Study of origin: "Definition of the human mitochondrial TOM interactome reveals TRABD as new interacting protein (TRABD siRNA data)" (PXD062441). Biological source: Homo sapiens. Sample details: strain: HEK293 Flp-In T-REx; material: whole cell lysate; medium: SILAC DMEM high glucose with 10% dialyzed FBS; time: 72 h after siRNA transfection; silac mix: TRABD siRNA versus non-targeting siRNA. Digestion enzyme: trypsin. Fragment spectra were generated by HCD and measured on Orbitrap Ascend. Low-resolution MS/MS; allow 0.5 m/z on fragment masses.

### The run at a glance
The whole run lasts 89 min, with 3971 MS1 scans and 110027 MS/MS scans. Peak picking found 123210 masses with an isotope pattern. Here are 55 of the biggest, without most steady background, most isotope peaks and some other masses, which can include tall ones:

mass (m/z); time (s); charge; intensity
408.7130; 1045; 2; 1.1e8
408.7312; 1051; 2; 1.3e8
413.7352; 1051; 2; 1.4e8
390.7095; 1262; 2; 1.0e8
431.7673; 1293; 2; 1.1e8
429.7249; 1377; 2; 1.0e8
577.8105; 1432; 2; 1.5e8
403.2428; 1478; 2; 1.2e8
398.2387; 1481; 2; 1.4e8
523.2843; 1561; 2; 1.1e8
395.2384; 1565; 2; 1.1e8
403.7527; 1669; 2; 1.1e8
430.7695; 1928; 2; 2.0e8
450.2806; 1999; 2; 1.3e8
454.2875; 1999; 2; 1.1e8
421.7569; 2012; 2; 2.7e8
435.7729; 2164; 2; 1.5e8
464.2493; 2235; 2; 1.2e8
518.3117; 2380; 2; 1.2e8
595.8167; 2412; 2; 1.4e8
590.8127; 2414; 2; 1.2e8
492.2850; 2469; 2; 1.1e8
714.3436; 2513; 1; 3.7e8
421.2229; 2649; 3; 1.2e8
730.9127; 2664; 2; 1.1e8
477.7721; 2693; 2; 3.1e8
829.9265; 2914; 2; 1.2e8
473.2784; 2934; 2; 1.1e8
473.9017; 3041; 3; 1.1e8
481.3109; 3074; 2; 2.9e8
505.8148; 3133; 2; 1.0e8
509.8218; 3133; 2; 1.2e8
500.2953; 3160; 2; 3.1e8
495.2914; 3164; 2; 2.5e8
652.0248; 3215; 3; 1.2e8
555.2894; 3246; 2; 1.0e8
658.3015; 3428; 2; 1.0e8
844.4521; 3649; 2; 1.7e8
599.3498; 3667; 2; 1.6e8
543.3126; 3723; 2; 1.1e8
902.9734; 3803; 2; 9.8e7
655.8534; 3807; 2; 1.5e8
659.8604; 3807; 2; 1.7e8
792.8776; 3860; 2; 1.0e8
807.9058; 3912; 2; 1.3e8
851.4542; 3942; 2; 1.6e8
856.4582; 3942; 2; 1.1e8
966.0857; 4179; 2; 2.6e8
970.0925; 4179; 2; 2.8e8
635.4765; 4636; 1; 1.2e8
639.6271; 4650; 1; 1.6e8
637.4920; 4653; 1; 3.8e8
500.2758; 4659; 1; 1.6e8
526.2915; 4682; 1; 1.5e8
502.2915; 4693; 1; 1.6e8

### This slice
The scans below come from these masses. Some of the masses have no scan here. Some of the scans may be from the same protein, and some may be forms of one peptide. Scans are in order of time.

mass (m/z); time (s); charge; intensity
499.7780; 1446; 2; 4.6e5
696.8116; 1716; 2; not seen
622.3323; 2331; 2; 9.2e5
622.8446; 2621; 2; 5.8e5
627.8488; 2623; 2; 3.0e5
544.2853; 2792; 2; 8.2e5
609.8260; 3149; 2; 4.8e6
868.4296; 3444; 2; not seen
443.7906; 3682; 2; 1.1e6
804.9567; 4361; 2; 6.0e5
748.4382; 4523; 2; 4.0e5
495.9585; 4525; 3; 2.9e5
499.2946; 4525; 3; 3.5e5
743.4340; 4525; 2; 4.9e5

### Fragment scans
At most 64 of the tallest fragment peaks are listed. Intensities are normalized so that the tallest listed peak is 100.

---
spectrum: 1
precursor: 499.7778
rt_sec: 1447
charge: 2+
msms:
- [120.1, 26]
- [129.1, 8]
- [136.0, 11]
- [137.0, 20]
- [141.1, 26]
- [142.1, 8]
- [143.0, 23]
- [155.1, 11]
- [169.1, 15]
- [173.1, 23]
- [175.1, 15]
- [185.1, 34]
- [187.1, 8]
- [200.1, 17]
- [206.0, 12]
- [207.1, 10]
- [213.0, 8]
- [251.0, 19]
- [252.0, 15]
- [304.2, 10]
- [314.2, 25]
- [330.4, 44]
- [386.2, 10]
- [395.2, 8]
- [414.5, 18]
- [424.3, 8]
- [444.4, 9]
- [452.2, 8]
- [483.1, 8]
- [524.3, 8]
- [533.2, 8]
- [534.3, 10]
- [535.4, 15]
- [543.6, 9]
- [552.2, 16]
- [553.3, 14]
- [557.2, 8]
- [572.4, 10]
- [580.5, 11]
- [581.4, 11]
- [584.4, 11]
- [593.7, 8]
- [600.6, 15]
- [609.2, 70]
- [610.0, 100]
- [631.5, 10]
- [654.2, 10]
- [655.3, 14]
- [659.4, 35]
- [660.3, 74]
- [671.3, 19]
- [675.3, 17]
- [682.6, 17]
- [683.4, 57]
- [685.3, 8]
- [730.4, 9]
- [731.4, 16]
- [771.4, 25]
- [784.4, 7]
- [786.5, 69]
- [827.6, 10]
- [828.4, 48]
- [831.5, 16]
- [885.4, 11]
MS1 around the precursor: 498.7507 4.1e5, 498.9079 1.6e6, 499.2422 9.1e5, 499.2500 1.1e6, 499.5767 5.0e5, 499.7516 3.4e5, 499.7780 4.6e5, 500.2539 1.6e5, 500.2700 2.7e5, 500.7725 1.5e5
Interpretation: LVSDTIGQR(+10.01) [tentative, 55%]
From: Microtubule-actin cross-linking factor 1, isoforms 6/7 (MACF1, O94854), if the peptide is right
Assigned peaks: [(185.1, "y1 or a2"), (213.0, "b2"), (483.1, "y4"), (584.4, "y5"), (786.5, "y7"), (885.4, "y8")]

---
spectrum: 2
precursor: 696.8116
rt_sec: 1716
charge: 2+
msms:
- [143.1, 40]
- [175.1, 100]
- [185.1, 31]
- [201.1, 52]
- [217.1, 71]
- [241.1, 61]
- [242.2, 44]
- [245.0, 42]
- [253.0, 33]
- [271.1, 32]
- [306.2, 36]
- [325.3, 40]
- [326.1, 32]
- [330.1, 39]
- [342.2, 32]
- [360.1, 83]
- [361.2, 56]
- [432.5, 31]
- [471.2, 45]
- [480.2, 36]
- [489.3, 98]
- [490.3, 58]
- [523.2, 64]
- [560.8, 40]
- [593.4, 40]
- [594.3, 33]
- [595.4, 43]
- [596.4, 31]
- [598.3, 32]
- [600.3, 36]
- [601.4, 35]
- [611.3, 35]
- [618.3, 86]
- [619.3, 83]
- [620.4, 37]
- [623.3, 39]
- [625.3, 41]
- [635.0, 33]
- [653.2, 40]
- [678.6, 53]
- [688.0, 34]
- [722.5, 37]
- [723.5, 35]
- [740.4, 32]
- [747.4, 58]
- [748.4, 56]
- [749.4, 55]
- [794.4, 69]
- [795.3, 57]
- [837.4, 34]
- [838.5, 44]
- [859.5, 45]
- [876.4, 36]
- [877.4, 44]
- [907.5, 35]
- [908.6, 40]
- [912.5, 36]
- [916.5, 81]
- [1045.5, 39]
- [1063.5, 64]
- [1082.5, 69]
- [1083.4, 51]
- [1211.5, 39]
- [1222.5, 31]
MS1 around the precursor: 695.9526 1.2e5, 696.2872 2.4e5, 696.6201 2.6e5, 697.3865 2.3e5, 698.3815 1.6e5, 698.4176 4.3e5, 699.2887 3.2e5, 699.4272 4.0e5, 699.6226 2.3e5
Interpretation: SEIFGTC(+57.02)GEEQK(+8.01) [firm, 99%]
From: Microtubule-actin cross-linking factor 1, isoforms 6/7 (MACF1, O94854)
Assigned peaks: [(217.1, "b2"), (330.1, "b3"), (598.3, "y5"), (688.0, "precursor-H2O 2+"), (859.5, "y7"), (916.5, "y8"), (1063.5, "y9")]

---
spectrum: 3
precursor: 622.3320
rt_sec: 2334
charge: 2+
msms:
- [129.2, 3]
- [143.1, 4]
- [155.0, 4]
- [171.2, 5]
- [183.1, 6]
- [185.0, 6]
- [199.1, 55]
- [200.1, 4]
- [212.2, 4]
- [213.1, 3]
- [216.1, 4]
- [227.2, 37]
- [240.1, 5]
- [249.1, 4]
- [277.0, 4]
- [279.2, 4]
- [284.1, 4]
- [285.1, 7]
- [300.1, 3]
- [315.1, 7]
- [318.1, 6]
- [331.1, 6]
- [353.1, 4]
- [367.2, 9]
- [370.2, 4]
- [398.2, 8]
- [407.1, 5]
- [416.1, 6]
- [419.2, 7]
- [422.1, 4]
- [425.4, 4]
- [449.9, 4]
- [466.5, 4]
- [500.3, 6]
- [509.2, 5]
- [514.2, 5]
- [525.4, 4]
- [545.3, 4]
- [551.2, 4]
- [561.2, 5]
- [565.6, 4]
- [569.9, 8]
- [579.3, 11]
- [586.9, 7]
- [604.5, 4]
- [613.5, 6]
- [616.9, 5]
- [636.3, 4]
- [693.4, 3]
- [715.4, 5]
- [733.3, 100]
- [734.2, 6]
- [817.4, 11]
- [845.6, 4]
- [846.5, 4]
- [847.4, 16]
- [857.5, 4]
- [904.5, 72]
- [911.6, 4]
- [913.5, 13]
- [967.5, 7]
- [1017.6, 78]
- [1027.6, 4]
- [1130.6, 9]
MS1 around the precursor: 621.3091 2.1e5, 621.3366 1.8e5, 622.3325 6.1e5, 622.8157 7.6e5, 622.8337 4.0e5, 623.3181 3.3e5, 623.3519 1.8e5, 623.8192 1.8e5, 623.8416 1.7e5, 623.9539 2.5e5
Interpretation: ILIGNPGC(+57.02)TYK(+8.01) [firm, 99%]
From: Alpha-ketoglutarate-dependent dioxygenase FTO (FTO, Q9C0B1)
Assigned peaks: [(155.0, "y1"), (199.1, "a2"), (227.2, "b2"), (318.1, "y2"), (367.2, "y6 2+"), (419.2, "y3"), (561.2, "y4-H2O"), (579.3, "y4"), (613.5, "precursor-H2O 2+"), (636.3, "y5"), (715.4, "y6-H2O"), (733.3, "y6"), (734.2, "y6 isotope"), (847.4, "y7"), (904.5, "y8"), (1017.6, "y9"), (1130.6, "y10")]

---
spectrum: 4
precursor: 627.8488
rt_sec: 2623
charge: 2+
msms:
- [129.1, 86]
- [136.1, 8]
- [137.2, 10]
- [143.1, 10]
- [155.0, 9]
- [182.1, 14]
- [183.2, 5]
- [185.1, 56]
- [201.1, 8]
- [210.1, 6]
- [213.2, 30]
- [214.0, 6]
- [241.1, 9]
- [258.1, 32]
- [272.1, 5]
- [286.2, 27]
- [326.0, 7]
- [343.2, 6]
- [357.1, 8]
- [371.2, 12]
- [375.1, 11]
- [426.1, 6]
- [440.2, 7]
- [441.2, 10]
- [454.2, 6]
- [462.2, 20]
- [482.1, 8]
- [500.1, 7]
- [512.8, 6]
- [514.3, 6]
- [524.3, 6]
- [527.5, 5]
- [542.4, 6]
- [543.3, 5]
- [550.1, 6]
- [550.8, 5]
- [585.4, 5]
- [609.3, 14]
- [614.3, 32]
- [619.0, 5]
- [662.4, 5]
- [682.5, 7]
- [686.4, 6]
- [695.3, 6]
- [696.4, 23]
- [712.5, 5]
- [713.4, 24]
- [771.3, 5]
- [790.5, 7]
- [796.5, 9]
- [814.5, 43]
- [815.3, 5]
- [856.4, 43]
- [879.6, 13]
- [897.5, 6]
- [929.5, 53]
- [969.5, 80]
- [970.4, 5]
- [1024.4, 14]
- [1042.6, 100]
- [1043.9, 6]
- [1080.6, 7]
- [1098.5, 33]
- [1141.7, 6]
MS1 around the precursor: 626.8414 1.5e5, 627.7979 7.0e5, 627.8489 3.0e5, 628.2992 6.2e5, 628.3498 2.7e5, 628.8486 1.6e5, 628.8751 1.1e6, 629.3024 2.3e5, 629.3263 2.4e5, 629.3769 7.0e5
Interpretation: LVLDTVNEVSR(+10.01) [firm, 99%]
From: Microtubule-actin cross-linking factor 1, isoforms 6/7 (MACF1, O94854)
Assigned peaks: [(185.1, "y1"), (213.2, "b2"), (272.1, "y2"), (371.2, "y3"), (441.2, "b4"), (500.1, "y4"), (514.3, "a5"), (524.3, "b5-H2O"), (542.4, "b5"), (614.3, "y5"), (619.0, "precursor-H2O 2+"), (695.3, "y6-H2O"), (696.4, "y6-NH3"), (713.4, "y6"), (796.5, "y7-H2O"), (814.5, "y7"), (815.3, "y7 isotope"), (929.5, "y8"), (1042.6, "y9"), (1141.7, "y10")]

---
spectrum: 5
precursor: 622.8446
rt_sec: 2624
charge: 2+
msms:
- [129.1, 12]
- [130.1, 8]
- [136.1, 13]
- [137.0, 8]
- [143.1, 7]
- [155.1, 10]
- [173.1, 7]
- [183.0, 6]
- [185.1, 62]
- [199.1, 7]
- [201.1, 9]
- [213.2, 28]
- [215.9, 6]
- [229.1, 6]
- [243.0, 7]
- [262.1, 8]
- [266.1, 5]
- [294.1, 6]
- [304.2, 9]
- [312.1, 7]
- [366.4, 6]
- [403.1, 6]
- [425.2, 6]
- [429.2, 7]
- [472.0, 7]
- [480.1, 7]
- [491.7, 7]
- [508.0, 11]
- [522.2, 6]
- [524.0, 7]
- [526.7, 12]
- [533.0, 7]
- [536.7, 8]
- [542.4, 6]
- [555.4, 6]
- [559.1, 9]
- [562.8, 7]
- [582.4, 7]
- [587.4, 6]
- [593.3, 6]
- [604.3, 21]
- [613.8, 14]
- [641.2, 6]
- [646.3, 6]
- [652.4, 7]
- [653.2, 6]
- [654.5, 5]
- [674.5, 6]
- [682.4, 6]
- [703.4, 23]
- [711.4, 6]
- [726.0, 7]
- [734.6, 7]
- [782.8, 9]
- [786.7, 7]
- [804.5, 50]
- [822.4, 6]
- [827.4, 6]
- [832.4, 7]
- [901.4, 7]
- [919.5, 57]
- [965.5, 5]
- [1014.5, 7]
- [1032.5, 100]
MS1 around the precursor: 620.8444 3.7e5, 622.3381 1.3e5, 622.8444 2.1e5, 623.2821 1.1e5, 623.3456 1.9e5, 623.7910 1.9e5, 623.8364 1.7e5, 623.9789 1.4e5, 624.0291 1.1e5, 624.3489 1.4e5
Against scan 4, the neutral mass is about 10.01 Da lighter. The peaks in common include scan 4's b2 and b5. Shifted by that mass: that scan's y2 to 262.1, y5 to 604.3, y6 to 703.4, y7 to 804.5, y8 to 919.5.
Interpretation: LVLDTVNEVSR [firm, 99%]
From: Microtubule-actin cross-linking factor 1, isoforms 6/7 (MACF1, O94854)
Assigned peaks: [(185.1, "a2"), (213.2, "b2"), (262.1, "y2"), (508.0, "y9-H2O 2+"), (542.4, "b5"), (604.3, "y5"), (613.8, "precursor-H2O 2+"), (703.4, "y6"), (804.5, "y7"), (901.4, "y8-H2O"), (919.5, "y8"), (965.5, "b9-H2O"), (1014.5, "y9-H2O"), (1032.5, "y9")]

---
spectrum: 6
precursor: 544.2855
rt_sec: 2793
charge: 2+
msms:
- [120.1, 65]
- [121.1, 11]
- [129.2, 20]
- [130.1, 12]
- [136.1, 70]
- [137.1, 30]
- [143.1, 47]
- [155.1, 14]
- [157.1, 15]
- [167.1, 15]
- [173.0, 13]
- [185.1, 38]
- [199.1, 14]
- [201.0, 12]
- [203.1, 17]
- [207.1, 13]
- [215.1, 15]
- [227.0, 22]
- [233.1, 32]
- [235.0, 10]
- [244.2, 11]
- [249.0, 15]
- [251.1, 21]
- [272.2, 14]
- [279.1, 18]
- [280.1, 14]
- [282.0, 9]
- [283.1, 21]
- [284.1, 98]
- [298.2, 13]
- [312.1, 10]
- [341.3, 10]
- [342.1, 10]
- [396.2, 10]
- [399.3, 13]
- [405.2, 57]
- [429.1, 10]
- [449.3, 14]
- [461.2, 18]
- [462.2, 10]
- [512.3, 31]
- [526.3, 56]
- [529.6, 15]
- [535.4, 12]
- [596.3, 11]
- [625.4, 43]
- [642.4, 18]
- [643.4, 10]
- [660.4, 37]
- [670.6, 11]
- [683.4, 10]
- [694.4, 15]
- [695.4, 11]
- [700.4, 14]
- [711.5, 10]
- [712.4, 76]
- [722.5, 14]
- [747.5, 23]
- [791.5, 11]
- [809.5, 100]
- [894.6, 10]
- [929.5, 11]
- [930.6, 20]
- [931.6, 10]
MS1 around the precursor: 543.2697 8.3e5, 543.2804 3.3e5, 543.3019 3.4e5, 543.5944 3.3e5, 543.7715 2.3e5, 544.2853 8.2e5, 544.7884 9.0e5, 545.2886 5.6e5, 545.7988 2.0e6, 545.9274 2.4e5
Interpretation: YDPSLLDVR(+10.01) [firm, 99%]
From: Carbonic anhydrase-related protein (CA8, P35219)
Assigned peaks: [(185.1, "y1"), (251.1, "a2"), (279.1, "b2"), (284.1, "y2"), (399.3, "y3"), (405.2, "y7 2+"), (512.3, "y4"), (535.4, "precursor-H2O 2+"), (625.4, "y5"), (694.4, "y6-H2O"), (712.4, "y6"), (791.5, "y7-H2O"), (809.5, "y7")]

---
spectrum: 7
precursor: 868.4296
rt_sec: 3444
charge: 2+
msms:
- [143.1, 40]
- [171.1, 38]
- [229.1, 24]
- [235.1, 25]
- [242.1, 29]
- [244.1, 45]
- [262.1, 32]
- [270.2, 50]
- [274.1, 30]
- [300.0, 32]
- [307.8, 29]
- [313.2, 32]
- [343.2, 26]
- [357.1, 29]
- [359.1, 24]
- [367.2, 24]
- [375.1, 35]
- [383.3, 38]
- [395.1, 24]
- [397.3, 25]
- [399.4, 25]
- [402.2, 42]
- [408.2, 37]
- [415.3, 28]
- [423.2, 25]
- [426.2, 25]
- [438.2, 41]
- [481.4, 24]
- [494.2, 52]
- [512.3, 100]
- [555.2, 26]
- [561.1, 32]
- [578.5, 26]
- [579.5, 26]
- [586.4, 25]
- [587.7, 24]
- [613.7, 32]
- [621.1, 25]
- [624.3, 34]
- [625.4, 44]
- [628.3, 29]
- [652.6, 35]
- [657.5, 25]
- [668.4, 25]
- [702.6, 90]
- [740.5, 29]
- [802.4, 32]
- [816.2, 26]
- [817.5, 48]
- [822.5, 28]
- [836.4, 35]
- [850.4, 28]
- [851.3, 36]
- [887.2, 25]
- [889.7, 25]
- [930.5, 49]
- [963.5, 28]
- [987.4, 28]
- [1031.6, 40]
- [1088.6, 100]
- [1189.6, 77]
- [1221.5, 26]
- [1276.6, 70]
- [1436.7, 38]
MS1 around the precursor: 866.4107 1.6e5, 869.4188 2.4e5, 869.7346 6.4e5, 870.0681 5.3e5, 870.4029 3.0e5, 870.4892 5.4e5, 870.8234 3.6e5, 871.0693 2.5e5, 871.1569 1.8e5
Interpretation: VAEC(+57.02)STGTLDYILQR(+10.01) [firm, 99%]
From: Alpha-ketoglutarate-dependent dioxygenase FTO (FTO, Q9C0B1)
Assigned peaks: [(143.1, "a2"), (171.1, "b2"), (300.0, "b3"), (313.2, "y2"), (408.2, "y3-H2O"), (426.2, "y3"), (586.4, "y10-H2O 2+"), (817.5, "y6"), (930.5, "y7"), (1031.6, "y8"), (1088.6, "y9"), (1189.6, "y10"), (1276.6, "y11"), (1436.7, "y12")]

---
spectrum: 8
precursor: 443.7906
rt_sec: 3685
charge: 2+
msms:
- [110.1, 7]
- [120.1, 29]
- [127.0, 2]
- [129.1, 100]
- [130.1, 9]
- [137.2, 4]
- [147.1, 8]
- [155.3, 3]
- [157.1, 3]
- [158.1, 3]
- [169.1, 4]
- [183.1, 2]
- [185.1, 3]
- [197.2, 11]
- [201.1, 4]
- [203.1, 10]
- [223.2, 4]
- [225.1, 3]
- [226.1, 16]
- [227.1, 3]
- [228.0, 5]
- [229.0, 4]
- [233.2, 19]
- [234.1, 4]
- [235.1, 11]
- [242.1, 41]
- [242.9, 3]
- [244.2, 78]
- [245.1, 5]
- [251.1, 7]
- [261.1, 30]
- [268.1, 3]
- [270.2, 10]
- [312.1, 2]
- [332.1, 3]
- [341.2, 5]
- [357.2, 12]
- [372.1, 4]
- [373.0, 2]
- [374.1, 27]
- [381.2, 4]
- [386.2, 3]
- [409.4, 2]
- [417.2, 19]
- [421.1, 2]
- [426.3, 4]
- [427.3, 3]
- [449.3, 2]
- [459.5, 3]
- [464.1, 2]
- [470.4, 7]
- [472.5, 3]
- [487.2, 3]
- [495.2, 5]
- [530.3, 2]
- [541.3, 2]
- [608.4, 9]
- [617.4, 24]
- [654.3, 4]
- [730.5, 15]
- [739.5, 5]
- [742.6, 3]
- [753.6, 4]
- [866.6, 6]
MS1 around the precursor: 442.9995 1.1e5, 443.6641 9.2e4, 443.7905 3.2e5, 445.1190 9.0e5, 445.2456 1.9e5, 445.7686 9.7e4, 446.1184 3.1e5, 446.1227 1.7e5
Interpretation: (+57.02)-VLFLIPK [good, 90%]
From: Serine/threonine-protein kinase 26 (STK26, Q9P289) (or a close relative)
Assigned peaks: [(120.1, "immonium F"), (129.1, "a1"), (147.1, "y1"), (157.1, "b1"), (226.1, "y2-H2O"), (242.1, "a2"), (244.2, "y2"), (270.2, "b2"), (357.2, "y3"), (417.2, "b3"), (470.4, "y4"), (530.3, "b4"), (617.4, "y5"), (730.5, "y6")]

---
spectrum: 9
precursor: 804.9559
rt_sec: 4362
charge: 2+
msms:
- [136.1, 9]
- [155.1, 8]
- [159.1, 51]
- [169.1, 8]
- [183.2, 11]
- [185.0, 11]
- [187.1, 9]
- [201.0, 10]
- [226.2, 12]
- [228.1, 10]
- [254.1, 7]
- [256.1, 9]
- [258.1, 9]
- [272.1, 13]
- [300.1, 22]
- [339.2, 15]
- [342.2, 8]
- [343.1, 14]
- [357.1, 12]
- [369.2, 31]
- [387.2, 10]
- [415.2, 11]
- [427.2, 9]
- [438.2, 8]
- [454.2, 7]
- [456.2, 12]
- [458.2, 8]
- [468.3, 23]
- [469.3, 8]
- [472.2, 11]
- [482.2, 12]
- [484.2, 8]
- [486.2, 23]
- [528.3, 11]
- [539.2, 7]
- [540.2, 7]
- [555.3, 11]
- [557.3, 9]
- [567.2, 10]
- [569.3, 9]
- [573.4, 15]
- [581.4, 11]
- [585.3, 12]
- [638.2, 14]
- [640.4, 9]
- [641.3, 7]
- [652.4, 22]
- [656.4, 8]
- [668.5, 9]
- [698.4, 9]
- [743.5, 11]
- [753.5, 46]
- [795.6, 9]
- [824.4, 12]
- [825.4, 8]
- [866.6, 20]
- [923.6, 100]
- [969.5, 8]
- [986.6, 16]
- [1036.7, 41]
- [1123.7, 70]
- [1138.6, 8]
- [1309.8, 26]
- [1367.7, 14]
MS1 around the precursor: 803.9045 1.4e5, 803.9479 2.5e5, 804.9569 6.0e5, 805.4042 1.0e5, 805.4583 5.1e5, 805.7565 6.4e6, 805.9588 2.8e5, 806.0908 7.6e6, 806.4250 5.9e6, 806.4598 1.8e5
Interpretation: ADIWSLGITAIELAK(+8.01) [firm, 99%]
From: Serine/threonine-protein kinase 26 (STK26, Q9P289) (or a close relative)
Assigned peaks: [(155.1, "y1"), (169.1, "b2-H2O"), (187.1, "b2"), (226.2, "y2"), (272.1, "a3"), (300.1, "b3"), (339.2, "y3"), (458.2, "a4"), (468.3, "b4-H2O or y4"), (486.2, "b4"), (555.3, "b5-H2O"), (573.4, "b5"), (581.4, "y5"), (652.4, "y6"), (668.5, "b6-H2O"), (743.5, "b7"), (753.5, "y7"), (866.6, "y8"), (923.6, "y9"), (1036.7, "y10"), (1123.7, "y11"), (1309.8, "y12")]

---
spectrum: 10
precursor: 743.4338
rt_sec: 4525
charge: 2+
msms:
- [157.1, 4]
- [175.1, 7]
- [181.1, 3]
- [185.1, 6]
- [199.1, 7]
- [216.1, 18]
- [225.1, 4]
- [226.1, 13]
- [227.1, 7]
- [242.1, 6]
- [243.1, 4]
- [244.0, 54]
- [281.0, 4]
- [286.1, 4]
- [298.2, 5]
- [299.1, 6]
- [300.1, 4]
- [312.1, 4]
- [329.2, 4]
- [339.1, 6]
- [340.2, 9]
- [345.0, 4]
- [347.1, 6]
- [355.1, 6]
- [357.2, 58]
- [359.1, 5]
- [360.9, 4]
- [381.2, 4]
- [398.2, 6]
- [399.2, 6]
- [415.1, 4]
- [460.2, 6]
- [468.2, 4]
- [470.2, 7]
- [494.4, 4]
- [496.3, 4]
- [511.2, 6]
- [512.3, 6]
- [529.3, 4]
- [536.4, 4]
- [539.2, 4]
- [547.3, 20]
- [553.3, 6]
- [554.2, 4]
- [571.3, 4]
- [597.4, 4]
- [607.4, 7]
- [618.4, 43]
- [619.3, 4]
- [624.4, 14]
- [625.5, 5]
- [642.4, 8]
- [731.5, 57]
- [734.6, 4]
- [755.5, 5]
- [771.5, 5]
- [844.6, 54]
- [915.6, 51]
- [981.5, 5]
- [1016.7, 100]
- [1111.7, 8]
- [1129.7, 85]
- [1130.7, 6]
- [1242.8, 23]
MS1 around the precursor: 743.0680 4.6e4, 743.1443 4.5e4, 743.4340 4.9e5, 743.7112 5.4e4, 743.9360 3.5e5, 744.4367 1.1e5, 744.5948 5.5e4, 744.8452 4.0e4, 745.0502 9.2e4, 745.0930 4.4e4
Interpretation: NEILTAILASLTAR [firm, 99%]
From: Alpha-ketoglutarate-dependent dioxygenase FTO (FTO, Q9C0B1)
Assigned peaks: [(157.1, "y1-H2O"), (175.1, "y1"), (216.1, "a2"), (226.1, "b2-H2O"), (244.0, "b2"), (339.1, "b3-H2O"), (340.2, "b3-NH3"), (347.1, "y3"), (357.2, "b3"), (460.2, "y4"), (470.2, "b4"), (529.3, "y5-H2O"), (547.3, "y5"), (553.3, "b5-H2O"), (571.3, "b5"), (618.4, "y6"), (619.3, "y6 isotope"), (624.4, "b6-H2O"), (625.5, "b6-H2O isotope"), (642.4, "b6"), (731.5, "y7"), (734.6, "precursor-H2O 2+"), (755.5, "b7"), (844.6, "y8"), (915.6, "y9"), (1016.7, "y10"), (1111.7, "y11-H2O"), (1129.7, "y11"), (1130.7, "y11 isotope"), (1242.8, "y12")]

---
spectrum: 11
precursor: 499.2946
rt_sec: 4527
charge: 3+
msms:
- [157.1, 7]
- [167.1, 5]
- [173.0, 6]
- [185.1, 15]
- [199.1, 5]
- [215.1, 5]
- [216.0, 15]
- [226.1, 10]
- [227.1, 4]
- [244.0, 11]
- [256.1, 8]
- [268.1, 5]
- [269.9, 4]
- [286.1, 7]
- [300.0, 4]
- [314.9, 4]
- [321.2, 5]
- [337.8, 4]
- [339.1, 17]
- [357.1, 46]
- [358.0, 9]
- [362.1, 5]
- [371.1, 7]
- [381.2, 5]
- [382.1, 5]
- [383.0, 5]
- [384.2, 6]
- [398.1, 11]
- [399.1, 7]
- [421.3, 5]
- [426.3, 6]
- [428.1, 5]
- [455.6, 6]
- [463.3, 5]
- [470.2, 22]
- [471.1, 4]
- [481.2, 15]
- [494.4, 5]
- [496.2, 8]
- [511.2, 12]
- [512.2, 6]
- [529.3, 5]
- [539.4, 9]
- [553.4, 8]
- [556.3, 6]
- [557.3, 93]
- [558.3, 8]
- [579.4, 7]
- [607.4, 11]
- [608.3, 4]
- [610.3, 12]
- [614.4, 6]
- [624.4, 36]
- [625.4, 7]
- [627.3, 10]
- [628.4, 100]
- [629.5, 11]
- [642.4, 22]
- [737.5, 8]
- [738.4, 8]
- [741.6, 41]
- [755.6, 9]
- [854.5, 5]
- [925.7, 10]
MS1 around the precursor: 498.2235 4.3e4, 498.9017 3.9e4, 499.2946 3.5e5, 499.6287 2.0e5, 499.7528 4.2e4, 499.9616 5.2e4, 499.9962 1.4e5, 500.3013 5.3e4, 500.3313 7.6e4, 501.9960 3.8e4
Against scan 10, this peptide measures about 10.01 Da heavier. The peaks in common include scan 10's b2 and b6. Shifted by that mass: scan 10's y1 to 185.1, y5 to 557.3, y6 to 628.4, y7 to 741.6, y8 to 854.5.
Interpretation: NEILTAILASLTAR(+10.01) [firm, 99%]
From: Alpha-ketoglutarate-dependent dioxygenase FTO (FTO, Q9C0B1)
Assigned peaks: [(167.1, "y1-H2O"), (185.1, "y1"), (216.0, "a2"), (226.1, "b2-H2O"), (244.0, "b2"), (256.1, "y2"), (357.1, "y3 or b3"), (463.3, "y9 2+"), (470.2, "y4 or b4"), (539.4, "y5-H2O"), (557.3, "y5"), (558.3, "y5 isotope"), (610.3, "y6-H2O"), (627.3, "y12 2+"), (628.4, "y6"), (629.5, "y6 isotope"), (642.4, "b6"), (741.6, "y7"), (854.5, "y8"), (925.7, "y9")]

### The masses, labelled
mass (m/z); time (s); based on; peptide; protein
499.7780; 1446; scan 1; LVSDTIGQR(+10.01) (uncertain); MACF1, if the peptide is right
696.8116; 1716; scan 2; SEIFGTC(+57.02)GEEQK(+8.01); MACF1
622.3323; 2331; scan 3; ILIGNPGC(+57.02)TYK(+8.01); FTO
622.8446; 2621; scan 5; LVLDTVNEVSR; MACF1
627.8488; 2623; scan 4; LVLDTVNEVSR(+10.01); MACF1
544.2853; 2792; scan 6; YDPSLLDVR(+10.01); CA8
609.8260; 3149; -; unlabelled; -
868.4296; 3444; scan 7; VAEC(+57.02)STGTLDYILQR(+10.01); FTO
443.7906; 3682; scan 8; (+57.02)-VLFLIPK; STK26 (or a close relative)
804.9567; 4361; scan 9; ADIWSLGITAIELAK(+8.01); STK26 (or a close relative)
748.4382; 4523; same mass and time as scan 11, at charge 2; NEILTAILASLTAR(+10.01); FTO
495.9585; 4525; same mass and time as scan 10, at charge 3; NEILTAILASLTAR; FTO
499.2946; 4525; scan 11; NEILTAILASLTAR(+10.01); FTO
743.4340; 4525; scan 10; NEILTAILASLTAR; FTO

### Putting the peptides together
- Scans 2, 4 and 5: 2 peptides of Microtubule-actin cross-linking factor 1, isoforms 6/7 (MACF1, O94854). These scans cover residues 1744-1754 and 1863-1874 of its 3515 residues. Scan 1 may belong here too.
- Scans 3, 7, 10 and 11: 3 peptides of Alpha-ketoglutarate-dependent dioxygenase FTO (FTO, Q9C0B1). These scans cover residues 97-107, 323-337 and 432-445 of its 505 residues.
- Scans 8 and 9: 2 peptides of Serine/threonine-protein kinase 26 (STK26, Q9P289). These scans cover residues 200-214 and 227-233 of its 416 residues. Each could also come from a close relative.